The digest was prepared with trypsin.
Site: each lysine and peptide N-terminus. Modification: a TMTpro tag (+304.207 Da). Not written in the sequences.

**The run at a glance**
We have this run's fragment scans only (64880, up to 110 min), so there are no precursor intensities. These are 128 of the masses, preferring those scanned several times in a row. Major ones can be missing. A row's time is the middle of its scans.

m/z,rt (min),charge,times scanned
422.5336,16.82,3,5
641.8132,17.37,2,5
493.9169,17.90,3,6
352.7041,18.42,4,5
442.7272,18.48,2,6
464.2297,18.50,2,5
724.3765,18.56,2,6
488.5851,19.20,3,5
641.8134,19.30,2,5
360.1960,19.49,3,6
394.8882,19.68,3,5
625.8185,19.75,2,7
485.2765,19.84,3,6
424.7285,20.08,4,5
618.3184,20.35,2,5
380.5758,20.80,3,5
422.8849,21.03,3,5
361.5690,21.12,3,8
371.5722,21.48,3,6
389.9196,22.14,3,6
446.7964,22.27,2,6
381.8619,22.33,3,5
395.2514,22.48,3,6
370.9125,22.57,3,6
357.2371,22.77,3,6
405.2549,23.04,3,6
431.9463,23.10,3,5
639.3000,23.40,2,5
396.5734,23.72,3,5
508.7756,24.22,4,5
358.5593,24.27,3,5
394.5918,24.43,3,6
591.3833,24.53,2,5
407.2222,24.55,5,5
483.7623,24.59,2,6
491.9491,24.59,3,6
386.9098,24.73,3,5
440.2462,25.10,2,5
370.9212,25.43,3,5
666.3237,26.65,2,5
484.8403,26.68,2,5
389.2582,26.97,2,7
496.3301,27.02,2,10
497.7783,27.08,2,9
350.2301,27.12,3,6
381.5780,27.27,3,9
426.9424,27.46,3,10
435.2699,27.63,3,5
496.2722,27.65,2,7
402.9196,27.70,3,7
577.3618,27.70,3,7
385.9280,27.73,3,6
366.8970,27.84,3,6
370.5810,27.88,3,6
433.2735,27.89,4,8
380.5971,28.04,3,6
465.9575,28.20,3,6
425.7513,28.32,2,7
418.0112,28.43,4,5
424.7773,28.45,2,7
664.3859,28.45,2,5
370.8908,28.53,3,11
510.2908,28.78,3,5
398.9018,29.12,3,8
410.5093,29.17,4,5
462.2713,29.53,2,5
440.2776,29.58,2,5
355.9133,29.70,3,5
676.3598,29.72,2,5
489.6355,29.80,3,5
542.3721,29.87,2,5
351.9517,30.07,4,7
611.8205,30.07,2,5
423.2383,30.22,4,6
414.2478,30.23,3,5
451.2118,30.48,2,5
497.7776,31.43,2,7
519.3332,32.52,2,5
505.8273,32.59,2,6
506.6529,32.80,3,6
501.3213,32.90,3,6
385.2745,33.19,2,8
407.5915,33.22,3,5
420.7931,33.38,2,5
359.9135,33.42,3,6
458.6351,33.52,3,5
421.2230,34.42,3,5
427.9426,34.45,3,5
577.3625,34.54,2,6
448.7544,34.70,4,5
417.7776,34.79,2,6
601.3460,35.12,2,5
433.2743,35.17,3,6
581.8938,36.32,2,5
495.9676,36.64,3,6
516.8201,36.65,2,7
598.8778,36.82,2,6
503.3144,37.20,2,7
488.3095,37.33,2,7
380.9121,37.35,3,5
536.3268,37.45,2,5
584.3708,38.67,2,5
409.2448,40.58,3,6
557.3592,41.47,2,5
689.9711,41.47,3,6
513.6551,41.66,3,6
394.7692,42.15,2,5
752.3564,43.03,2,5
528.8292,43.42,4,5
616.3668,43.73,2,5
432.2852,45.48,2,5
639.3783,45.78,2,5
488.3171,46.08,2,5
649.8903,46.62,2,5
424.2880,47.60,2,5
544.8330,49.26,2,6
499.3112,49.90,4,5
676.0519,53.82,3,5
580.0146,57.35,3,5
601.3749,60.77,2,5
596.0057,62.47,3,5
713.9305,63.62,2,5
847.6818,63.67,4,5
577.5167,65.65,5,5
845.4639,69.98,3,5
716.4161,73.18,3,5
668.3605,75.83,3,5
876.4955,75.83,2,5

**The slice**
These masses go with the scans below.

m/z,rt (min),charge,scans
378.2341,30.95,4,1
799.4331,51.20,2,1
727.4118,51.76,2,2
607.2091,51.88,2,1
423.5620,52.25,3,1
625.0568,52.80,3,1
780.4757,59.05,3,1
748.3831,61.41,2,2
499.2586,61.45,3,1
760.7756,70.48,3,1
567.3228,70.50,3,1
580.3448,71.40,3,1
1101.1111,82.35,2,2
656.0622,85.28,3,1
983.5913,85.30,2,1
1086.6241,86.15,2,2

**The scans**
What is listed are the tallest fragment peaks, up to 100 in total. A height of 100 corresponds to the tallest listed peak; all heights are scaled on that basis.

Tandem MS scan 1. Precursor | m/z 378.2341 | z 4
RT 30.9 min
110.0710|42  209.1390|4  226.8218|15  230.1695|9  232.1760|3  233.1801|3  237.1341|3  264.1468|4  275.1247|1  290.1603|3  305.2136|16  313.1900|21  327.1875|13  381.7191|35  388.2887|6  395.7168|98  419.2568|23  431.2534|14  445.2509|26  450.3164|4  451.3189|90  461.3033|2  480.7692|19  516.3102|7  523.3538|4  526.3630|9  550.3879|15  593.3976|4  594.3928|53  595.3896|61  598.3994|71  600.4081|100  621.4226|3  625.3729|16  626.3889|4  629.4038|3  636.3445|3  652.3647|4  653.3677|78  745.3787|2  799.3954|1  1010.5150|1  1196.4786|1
Peaks accounted for: 451.3189 [y1+ +K]; 550.3879 [y2+ +V]; 621.4226 [y3+ +A]; 419.2568 [b1+ +N]; 516.3102 [b2+ +P]; 653.3677 [b3+ +H]; 327.1875 [b3++]; 395.7168 [b4++ +H]; 264.1468 [b4+++]; 445.2509 [b5++ +V]; 480.7692 [b6++ +A]; 636.3445 [b3-NH3+]; 625.3729 [a3+]; 209.1390 [internal HV-CO]; 237.1341 [internal HV]; 275.1247 [internal HH]; 110.0710 [imm H]; 305.2136 [whole tag]
Possible peptides: {"NPHHVAVK": "99%"}

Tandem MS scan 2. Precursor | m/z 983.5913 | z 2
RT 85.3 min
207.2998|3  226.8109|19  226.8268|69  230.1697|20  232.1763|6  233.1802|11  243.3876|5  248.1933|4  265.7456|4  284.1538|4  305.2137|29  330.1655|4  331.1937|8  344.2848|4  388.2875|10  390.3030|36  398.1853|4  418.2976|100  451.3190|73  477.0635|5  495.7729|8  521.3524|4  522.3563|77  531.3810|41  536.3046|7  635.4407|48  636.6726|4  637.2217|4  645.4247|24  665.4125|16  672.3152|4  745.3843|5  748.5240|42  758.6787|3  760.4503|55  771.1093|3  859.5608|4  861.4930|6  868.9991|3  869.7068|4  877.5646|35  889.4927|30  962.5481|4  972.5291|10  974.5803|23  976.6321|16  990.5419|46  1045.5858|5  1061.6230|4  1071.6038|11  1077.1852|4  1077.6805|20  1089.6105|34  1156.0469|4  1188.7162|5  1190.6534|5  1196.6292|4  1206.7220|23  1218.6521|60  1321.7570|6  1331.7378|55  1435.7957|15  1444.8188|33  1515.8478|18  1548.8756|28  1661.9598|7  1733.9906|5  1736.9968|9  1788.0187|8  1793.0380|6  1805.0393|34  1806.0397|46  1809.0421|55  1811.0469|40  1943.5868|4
Peaks accounted for: 451.3190 [y1+ +K]; 522.3563 [y2+ +A]; 635.4407 [y3+ +L]; 748.5240 [y4+ +L]; 877.5646 [y5+ +E]; 976.6321 [y6+ +V]; 1077.6805 [y7+ +T]; 1206.7220 [y8+ +E]; 1321.7570 [y9+ +D]; 1435.7957 [y10+ +N]; 1548.8756 [y11+ +L]; 418.2976 [b1+ +I]; 531.3810 [b2+ +L]; 645.4247 [b3+ +N]; 760.4503 [b4+ +D]; 889.4927 [b5+ +E]; 990.5419 [b6+ +T]; 1089.6105 [b7+ +V]; 1218.6521 [b8+ +E]; 1331.7378 [b9+ +L]; 1444.8188 [b10+ +L]; 1515.8478 [b11+ +A]; 859.5608 [y5-H2O+]; 1188.7162 [y8-H2O+]; 972.5291 [b6-H2O+]; 1071.6038 [b7-H2O+]; 390.3030 [a1+]; 861.4930 [a5+]; 962.5481 [a6+]; 1190.6534 [a8+]; 974.5803 [p-H2O++]; 330.1655 [internal ETV]; 305.2137 [whole tag]
Possible peptides: {"ILNDETVELLAK": "85%", "IINDETVEILAK": "5%", "ILNDETVEILAK": "5%"}
I/L variants: identical fragment masses.

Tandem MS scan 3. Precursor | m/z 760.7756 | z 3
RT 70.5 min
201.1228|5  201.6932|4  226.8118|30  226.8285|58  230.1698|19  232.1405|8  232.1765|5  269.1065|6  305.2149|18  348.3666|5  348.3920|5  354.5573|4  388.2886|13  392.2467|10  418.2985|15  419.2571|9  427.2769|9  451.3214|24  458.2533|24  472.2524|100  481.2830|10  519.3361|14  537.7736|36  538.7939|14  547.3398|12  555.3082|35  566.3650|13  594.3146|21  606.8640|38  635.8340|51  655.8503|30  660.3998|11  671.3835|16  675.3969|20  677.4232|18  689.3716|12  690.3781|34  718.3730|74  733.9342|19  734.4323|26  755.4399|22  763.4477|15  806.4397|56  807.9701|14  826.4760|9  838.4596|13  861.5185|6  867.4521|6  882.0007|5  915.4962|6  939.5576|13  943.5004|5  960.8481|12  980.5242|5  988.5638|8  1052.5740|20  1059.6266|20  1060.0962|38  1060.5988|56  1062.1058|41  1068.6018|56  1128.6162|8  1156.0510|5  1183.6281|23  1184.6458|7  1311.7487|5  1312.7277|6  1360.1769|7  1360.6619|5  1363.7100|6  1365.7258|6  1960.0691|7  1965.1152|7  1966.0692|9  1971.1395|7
Peaks accounted for: 232.1405 [y2+ +GR]; 755.4399 [y7+]; 826.4760 [y8+ +A]; 939.5576 [y9+ +I]; 1068.6018 [y10+ +E]; 1183.6281 [y11+ +N[Deamidated]]; 882.0007 [y13++ +FK]; 419.2571 [b1+ +N]; 606.8640 [b5++]; 671.3835 [b6++ +E]; 763.4477 [b8++ +IA]; 305.2149 [whole tag]
Possible peptides: {"NVFKN[Deamidated]EIAPVVVEGR": "99%"}

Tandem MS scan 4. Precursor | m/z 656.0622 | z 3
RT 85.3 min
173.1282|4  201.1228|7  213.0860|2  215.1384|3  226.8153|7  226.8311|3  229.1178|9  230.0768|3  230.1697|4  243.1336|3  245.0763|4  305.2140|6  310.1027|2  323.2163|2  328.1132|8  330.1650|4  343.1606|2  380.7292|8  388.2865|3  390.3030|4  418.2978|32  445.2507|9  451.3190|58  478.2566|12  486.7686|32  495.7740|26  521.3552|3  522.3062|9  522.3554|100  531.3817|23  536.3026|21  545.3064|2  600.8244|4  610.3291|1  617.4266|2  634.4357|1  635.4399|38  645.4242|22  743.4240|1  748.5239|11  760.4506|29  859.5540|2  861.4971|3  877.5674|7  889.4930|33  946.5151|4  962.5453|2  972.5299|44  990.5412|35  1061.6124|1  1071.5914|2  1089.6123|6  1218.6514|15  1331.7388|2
Same neutral mass as scan 2, in a different charge state and at about the same time. Recurring here: that scan's b7+, b8+, b9+, y1+, y2+, y3+, y4+ and y5+.
Peaks accounted for: 451.3190 [y1+ +K]; 522.3554 [y2+ +A]; 635.4399 [y3+ +L]; 748.5239 [y4+ +L]; 877.5674 [y5+ +E]; 418.2978 [b1+ +I]; 531.3817 [b2+ +L]; 645.4242 [b3+ +N]; 760.4506 [b4+ +D]; 889.4930 [b5+ +E]; 990.5412 [b6+ +T]; 1089.6123 [b7+ +V]; 1218.6514 [b8+ +E]; 1331.7388 [b9+ +L]; 859.5540 [y5-H2O+]; 743.4240 [b4-NH3+]; 972.5299 [b6-H2O+]; 1071.5914 [b7-H2O+]; 390.3030 [a1+]; 617.4266 [a3+]; 861.4971 [a5+]; 962.5453 [a6+]; 1061.6124 [a7+]; 173.1282 [internal TV-CO]; 201.1228 [internal TV]; 215.1384 [internal EL-CO]; 229.1178 [internal VE]; 230.0768 [internal ND]; 243.1336 [internal EL]; 245.0763 [internal DE]; 330.1650 [internal ETV]; 343.1606 [internal LND]; 305.2140 [whole tag]
Possible peptides: {"ILNDETVELLAK": "85%", "IINDETVEILAK": "5%", "ILNDETVEILAK": "5%"}
I/L variants: identical fragment masses.

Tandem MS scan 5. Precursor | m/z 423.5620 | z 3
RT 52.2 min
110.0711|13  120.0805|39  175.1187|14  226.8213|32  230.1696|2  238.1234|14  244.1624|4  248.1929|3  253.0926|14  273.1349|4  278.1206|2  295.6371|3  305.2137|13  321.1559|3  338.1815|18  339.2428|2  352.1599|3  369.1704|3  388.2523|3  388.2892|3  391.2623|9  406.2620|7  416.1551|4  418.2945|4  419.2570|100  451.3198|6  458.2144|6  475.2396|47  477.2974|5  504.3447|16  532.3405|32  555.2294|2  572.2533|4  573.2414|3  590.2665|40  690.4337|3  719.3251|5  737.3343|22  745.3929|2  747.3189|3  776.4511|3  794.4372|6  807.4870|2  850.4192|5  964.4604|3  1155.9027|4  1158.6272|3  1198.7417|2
Peaks accounted for: 175.1187 [y1+ +R]; 338.1815 [y2+ +Y]; 475.2396 [y3+ +H]; 238.1234 [y3++]; 590.2665 [y4+ +D]; 295.6371 [y4++]; 737.3343 [y5+ +F]; 369.1704 [y5++]; 850.4192 [y6+ +I]; 419.2570 [b1+ +N]; 532.3405 [b2+ +I]; 794.4372 [b4+ +FD]; 321.1559 [y2-NH3+]; 458.2144 [y3-NH3+]; 572.2533 [y4-H2O+]; 573.2414 [y4-NH3+]; 719.3251 [y5-H2O+]; 391.2623 [a1+]; 504.3447 [a2+]; 253.0926 [internal DH]; 416.1551 [internal DHY]; 110.0711 [imm H]; 120.0805 [imm F]; 305.2137 [whole tag]
Possible peptides: {"NIFDHYR": "99%"}

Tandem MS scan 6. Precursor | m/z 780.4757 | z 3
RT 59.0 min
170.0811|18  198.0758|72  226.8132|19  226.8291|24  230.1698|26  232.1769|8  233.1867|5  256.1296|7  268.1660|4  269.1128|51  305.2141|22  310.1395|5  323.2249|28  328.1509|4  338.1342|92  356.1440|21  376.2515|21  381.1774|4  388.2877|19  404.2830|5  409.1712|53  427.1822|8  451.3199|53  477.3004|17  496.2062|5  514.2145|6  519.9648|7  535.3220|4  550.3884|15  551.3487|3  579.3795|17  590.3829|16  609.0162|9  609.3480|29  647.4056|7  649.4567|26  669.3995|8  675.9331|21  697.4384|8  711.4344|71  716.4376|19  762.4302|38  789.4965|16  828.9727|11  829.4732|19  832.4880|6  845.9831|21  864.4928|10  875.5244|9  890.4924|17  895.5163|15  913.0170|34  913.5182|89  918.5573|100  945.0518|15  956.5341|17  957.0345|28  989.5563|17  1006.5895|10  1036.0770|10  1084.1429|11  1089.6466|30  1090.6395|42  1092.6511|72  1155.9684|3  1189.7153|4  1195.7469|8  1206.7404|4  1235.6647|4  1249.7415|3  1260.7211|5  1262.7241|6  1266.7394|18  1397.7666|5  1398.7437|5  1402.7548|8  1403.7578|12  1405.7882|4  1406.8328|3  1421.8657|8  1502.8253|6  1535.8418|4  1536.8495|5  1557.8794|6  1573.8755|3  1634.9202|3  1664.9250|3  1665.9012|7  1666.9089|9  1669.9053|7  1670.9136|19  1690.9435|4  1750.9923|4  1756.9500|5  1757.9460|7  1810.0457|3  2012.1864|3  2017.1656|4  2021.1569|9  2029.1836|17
Peaks accounted for: 451.3199 [y1+ +K]; 550.3884 [y2+ +V]; 649.4567 [y3+ +V]; 918.5573 [y6+ +PGD]; 675.9331 [y7++ +K]; 789.4965 [y9++ +QV]; 875.5244 [y11++ +GD]; 376.2515 [b1+ +A]; 477.3004 [b2+ +T]; 590.3829 [b3+ +I]; 647.4056 [b4+ +G]; 762.4302 [b5+ +D]; 890.4924 [b6+ +Q]; 989.5563 [b7+ +V]; 1421.8657 [b8+ +K]; 711.4344 [b8++]; 845.9831 [b11++ +PGD]; 895.5163 [b12++ +V]; 945.0518 [b13++ +V]; 305.2141 [whole tag]
Possible peptides: {"ATIGDQVKPGDVVK": "99%"}

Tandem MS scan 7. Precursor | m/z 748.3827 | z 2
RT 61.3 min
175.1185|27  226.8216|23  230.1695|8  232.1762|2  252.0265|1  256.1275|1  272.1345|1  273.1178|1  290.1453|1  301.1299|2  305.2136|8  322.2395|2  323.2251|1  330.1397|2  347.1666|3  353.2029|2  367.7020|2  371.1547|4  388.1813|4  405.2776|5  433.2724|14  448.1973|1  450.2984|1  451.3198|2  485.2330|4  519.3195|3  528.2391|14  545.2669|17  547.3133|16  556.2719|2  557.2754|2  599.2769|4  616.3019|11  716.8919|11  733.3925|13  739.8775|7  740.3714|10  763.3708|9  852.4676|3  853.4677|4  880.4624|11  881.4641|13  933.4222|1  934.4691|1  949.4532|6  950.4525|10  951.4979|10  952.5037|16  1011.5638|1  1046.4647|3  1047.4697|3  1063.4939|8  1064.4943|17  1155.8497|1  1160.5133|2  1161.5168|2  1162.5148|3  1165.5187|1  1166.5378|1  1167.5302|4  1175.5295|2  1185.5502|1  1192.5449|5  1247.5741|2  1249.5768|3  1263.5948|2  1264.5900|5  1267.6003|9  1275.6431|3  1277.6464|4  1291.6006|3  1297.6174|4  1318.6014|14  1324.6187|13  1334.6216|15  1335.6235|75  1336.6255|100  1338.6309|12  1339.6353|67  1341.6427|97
Peaks accounted for: 175.1185 [y1+ +R]; 290.1453 [y2+ +D]; 347.1666 [y3+ +G]; 545.2669 [y5+ +PT]; 616.3019 [y6+ +A]; 763.3708 [y7+ +F]; 949.4532 [y8+ +W]; 1063.4939 [y9+ +N]; 433.2724 [b1+ +Q]; 547.3133 [b2+ +N]; 733.3925 [b3+ +W]; 880.4624 [b4+ +F]; 951.4979 [b5+ +A]; 272.1345 [y2-H2O+]; 273.1178 [y2-NH3+]; 330.1397 [y3-NH3+]; 528.2391 [y5-NH3+]; 599.2769 [y6-NH3+]; 1046.4647 [y9-NH3+]; 934.4691 [b5-NH3+]; 405.2776 [a1+]; 519.3195 [a2+]; 852.4676 [a4+]; 256.1275 [internal PTG]; 371.1547 [internal PTGD]; 448.1973 [internal NWF]; 305.2136 [whole tag]; 1047.4697 [y9-NH3+ isotope]
Possible peptides: {"QNWFAPTGDR": "99%"}

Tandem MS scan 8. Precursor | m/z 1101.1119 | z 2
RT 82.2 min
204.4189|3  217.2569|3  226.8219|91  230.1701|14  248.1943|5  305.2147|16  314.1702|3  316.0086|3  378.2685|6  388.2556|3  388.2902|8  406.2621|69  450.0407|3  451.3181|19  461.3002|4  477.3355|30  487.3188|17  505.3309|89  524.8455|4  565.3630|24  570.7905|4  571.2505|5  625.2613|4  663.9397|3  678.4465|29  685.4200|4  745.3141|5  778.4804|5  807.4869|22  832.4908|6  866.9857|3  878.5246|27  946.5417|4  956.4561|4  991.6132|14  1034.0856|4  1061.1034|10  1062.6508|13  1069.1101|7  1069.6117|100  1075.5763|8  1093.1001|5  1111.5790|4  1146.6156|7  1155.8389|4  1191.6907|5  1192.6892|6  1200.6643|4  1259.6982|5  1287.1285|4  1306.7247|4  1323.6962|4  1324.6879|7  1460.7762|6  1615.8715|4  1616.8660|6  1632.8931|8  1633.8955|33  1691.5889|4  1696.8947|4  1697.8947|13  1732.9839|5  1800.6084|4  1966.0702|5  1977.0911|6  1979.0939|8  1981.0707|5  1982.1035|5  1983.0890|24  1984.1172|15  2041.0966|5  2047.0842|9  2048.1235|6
Peaks accounted for: 451.3181 [y1+ +K]; 565.3630 [y2+ +N]; 678.4465 [y3+ +L]; 807.4869 [y4+ +E]; 878.5246 [y5+ +A]; 991.6132 [y6+ +L]; 1062.6508 [y7+ +A]; 1191.6907 [y8+ +E]; 1696.8947 [y12+]; 406.2621 [b1+ +T]; 505.3309 [b2+ +V]; 1323.6962 [b9+]; 1632.8931 [y12-CH4SO+]; 487.3188 [b2-H2O+]; 685.4200 [b4-CH4SO+]; 832.4908 [b5-CH4SO+]; 1075.5763 [b7-CH4SO+]; 1146.6156 [b8-CH4SO+]; 1259.6982 [b9-CH4SO+]; 378.2685 [a1+]; 477.3355 [a2+]; 1069.1101 [p-CH4SO++]; 314.1702 [internal EAL]; 305.2147 [whole tag]; 1192.6892 [y8+ isotope]
Possible peptides: {"TVPM[Oxidation]FNEALAELNK": "99%"}

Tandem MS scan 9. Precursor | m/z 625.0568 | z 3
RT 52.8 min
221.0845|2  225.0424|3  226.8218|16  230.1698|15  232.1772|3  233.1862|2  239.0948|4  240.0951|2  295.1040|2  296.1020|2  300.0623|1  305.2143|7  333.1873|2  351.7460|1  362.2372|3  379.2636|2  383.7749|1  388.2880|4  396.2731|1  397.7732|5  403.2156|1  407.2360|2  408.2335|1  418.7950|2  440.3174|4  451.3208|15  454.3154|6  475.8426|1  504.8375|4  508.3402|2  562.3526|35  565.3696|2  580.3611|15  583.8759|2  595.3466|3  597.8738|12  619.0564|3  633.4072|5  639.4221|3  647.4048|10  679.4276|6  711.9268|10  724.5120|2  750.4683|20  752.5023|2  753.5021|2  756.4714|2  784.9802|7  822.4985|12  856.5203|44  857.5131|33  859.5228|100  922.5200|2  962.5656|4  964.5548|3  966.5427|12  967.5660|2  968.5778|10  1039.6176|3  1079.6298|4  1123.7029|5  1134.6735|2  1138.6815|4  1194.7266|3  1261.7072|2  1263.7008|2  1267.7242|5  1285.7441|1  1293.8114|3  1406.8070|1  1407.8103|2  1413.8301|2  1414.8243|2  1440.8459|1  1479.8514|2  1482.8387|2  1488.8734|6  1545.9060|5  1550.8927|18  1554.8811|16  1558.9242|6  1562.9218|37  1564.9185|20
Peaks accounted for: 451.3208 [y1+ +K]; 580.3611 [y2+ +E]; 679.4276 [y3+ +V]; 750.4683 [y4+ +A]; 966.5427 [y6+ +TD]; 1079.6298 [y7+ +I]; 756.4714 [y8++ +K]; 362.2372 [b1+ +G]; 397.7732 [b2++ +K]; 454.3154 [b3++ +I]; 504.8375 [b4++ +T]; 1123.7029 [b5+ +D]; 562.3526 [b5++]; 1194.7266 [b6+ +A]; 597.8738 [b6++]; 1293.8114 [b7+ +V]; 647.4048 [b7++]; 711.9268 [b8++ +E]; 619.0564 [p-H2O+++]; 305.2143 [whole tag]
Possible peptides: {"GKITDAVEK": "99%"}

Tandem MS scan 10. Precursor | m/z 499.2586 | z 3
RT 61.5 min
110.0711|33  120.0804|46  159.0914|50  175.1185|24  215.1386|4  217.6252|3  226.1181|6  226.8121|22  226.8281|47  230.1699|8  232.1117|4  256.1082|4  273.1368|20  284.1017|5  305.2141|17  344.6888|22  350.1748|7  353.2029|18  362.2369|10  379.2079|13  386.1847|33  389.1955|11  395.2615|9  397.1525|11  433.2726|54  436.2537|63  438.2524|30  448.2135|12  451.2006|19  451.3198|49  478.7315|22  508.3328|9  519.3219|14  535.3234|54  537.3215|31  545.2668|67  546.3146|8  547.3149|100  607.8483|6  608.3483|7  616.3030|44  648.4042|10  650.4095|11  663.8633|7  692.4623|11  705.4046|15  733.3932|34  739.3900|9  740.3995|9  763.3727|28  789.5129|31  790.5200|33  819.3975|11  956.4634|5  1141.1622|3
Same neutral mass as scan 7, in a different charge state and at about the same time. The peaks in common include scan 7's b1+, b2+, b3+, y1+, y5+, y6+ and y7+.
Peaks accounted for: 175.1185 [y1+ +R]; 448.2135 [y4+ +TGD]; 545.2668 [y5+ +P]; 273.1368 [y5++]; 616.3030 [y6+ +A]; 763.3727 [y7+ +F]; 433.2726 [b1+ +Q]; 547.3149 [b2+ +N]; 733.3932 [b3+ +W]; 519.3219 [a2+]; 705.4046 [a3+]; 120.0804 [imm F]; 159.0914 [imm W]; 305.2141 [whole tag]
Possible peptides: {"QNWFAPTGDR": "99%"}

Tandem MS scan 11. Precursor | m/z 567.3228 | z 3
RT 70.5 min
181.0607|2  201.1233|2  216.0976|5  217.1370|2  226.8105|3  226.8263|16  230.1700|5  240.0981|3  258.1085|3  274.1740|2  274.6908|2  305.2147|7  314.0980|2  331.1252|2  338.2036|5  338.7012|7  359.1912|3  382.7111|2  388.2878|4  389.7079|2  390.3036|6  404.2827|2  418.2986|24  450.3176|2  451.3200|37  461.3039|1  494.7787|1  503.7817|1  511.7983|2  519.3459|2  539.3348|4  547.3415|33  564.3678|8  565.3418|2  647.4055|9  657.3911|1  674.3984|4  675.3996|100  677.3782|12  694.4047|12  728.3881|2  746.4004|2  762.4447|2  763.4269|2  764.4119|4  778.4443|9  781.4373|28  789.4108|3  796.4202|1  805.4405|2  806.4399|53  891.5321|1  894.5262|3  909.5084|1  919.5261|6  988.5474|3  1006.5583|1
Peaks accounted for: 451.3200 [y1+ +K]; 694.4047 [y3+ +QD]; 781.4373 [y4+ +S]; 894.5262 [y5+ +L]; 418.2986 [b1+ +I]; 547.3415 [b2+ +E]; 675.3996 [b3+ +Q]; 806.4399 [b4+ +M]; 919.5261 [b5+ +L]; 1006.5583 [b6+ +S]; 677.3782 [y3-NH3+]; 338.7012 [y3-H2O++]; 763.4269 [y4-H2O+]; 764.4119 [y4-NH3+]; 382.7111 [y4-NH3++]; 657.3911 [b3-H2O+]; 789.4108 [b4-NH3+]; 988.5474 [b6-H2O+]; 390.3036 [a1+]; 519.3459 [a2+]; 647.4055 [a3+]; 778.4443 [a4+]; 891.5321 [a5+]; 201.1233 [internal LS]; 216.0976 [internal SQ]; 240.0981 [internal EQ-H2O]; 258.1085 [internal EQ]; 331.1252 [internal SQD]; 305.2147 [whole tag]
Possible peptides: {"IEQMLSQDK": "99%"}

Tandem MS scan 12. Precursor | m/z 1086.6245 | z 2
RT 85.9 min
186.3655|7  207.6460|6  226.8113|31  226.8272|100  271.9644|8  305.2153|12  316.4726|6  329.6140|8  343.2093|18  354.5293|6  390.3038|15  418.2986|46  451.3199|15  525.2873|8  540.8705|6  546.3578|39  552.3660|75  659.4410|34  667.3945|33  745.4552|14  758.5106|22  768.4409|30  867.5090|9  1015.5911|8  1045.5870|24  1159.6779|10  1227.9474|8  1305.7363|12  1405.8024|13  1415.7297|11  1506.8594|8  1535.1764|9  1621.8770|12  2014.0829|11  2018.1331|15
Peaks accounted for: 451.3199 [y1+ +K]; 552.3660 [y2+ +T]; 667.3945 [y3+ +N[Deamidated]]; 768.4409 [y4+ +T]; 867.5090 [y5+ +V]; 418.2986 [b1+ +I]; 546.3578 [b2+ +Q]; 659.4410 [b3+ +L]; 758.5106 [b4+ +V]; 1045.5870 [b7+ +GDD]; 1305.7363 [b9+ +LF]; 390.3038 [a1+]; 305.2153 [whole tag]
Possible peptides: {"IQLVGDDLFVTN[Deamidated]TK": "99%"}

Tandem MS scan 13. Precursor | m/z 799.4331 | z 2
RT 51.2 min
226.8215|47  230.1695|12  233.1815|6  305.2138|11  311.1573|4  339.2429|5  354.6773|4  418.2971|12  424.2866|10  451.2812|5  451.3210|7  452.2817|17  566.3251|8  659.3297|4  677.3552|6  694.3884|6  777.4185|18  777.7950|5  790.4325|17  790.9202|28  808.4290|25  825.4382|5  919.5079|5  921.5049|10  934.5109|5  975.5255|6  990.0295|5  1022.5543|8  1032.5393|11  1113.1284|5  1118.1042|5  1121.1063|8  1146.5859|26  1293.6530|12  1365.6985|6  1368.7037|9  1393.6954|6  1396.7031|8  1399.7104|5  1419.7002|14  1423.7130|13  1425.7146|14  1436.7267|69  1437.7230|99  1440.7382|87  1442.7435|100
Peaks accounted for: 677.3552 [y6+]; 790.4325 [y7+ +I]; 975.5255 [y9+ +AN]; 1032.5393 [y10+ +G]; 1146.5859 [y11+ +N]; 452.2817 [b1+ +F]; 566.3251 [b2+ +N]; 694.3884 [b4+ +GA]; 808.4290 [b5+ +N]; 921.5049 [b6+ +I]; 1022.5543 [b7+ +T]; 424.2866 [a1+]; 790.9202 [p-NH3++]; 305.2138 [whole tag]
Possible peptides: {"FNGANITQTTAR": "99%"}

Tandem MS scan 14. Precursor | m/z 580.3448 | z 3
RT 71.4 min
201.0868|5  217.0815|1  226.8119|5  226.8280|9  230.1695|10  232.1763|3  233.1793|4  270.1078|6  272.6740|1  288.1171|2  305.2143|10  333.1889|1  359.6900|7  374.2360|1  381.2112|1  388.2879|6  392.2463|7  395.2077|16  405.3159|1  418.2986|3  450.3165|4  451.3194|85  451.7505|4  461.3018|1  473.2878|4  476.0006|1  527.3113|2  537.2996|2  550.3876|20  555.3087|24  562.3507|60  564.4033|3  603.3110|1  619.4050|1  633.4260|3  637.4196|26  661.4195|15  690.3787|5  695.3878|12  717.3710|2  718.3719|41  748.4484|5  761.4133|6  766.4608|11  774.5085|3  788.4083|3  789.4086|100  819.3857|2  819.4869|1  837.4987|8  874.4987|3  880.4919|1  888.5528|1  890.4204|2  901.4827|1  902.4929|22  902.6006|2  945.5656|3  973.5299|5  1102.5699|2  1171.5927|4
Peaks accounted for: 451.3194 [y1+ +K]; 695.3878 [y3+ +DE]; 418.2986 [b1+ +L]; 562.3507 [b3+ +SG]; 661.4195 [b4+ +V]; 774.5085 [b5+ +L]; 888.5528 [b6+ +N]; 945.5656 [b7+ +G]; 633.4260 [a4+]; 305.2143 [whole tag]
Possible peptides: {"LSGVLNGVDEK": "99%"}
Probably mixed in: SYYALAESVK, 3+, precursor 580.33. Ions: 550.3876 [y2+]; 555.3087 [b2+]; 637.4196 [y3+]; 718.3719 [b3+]; 766.4608 [y4+]; 789.4086 [b4+]; 837.4987 [y5+]; 902.4929 [b5+]; 973.5299 [b6+]; 1102.5699 [b7+]

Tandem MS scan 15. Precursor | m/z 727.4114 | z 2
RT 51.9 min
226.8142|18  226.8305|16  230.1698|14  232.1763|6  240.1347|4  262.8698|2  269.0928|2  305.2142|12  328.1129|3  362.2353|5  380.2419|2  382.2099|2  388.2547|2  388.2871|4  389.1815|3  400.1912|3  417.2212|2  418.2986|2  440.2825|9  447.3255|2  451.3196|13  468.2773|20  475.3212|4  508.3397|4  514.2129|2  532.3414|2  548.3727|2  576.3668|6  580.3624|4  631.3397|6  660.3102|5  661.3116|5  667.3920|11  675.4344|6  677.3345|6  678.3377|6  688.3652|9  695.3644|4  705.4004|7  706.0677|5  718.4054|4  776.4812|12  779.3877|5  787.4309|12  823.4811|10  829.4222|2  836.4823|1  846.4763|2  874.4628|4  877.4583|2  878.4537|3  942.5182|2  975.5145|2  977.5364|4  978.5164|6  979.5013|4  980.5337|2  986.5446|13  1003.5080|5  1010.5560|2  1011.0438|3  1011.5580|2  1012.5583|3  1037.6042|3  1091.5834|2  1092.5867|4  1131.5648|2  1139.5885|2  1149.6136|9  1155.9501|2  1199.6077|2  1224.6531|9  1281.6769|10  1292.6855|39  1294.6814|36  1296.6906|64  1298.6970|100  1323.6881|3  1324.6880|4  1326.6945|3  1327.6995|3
Peaks accounted for: 451.3196 [y1+ +K]; 580.3624 [y2+ +E]; 667.3920 [y3+ +S]; 823.4811 [y5+ +GV]; 986.5446 [y6+ +Y]; 468.2773 [b1+ +Y]; 631.3397 [b2+ +Y]; 688.3652 [b3+ +G]; 787.4309 [b4+ +V]; 874.4628 [b5+ +S]; 1003.5080 [b6+ +E]; 440.2825 [a1+]; 975.5145 [a6+]; 718.4054 [p-H2O++]; 305.2142 [whole tag]
Possible peptides: {"YYGVSEK": "99%"}
Probably mixed in: GLTVTPYQNR, 2+, precursor 726.91. Ions: 417.2212 [y3+]; 475.3212 [b2+]; 576.3668 [b3+]; 675.4344 [b4+]; 677.3345 [y5+]; 776.4812 [b5+]; 1091.5834 [y9+]

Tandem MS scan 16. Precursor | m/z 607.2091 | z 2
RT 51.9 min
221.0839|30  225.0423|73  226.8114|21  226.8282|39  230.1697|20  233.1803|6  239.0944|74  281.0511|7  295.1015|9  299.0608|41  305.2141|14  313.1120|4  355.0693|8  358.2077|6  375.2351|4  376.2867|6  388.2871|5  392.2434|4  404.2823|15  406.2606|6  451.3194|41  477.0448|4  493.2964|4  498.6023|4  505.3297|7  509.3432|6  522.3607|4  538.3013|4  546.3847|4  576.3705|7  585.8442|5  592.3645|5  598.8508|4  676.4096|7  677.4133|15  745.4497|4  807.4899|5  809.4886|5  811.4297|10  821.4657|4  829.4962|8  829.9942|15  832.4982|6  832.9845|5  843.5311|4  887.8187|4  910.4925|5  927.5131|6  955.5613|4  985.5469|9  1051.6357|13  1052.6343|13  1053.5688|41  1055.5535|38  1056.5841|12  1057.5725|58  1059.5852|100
Peaks accounted for: no assignments
Possible peptides: not identified
Seems to contain ions of: VTATYSLR, 2+, precursor 607.86. Ions: 375.2351 [y3+]; 505.3297 [b2+]; 538.3013 [y4+]; 576.3705 [b3+]; 677.4133 [b4+]; 811.4297 [y7+]; 927.5131 [b6+]

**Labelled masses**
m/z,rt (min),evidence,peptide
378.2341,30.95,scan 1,NPHHVAVK
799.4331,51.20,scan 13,FNGANITQTTAR
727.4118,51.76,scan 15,YYGVSEK
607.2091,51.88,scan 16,unassigned
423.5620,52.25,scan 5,NIFDHYR
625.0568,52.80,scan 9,GKITDAVEK
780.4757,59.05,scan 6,ATIGDQVKPGDVVK
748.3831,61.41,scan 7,QNWFAPTGDR
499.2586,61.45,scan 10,QNWFAPTGDR
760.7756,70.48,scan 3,NVFKN[Deamidated]EIAPVVVEGR
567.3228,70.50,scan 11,IEQMLSQDK
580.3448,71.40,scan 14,LSGVLNGVDEK
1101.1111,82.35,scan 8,TVPM[Oxidation]FNEALAELNK
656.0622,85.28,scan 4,ILNDETVELLAK
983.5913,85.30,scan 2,ILNDETVELLAK
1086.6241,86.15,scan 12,IQLVGDDLFVTN[Deamidated]TK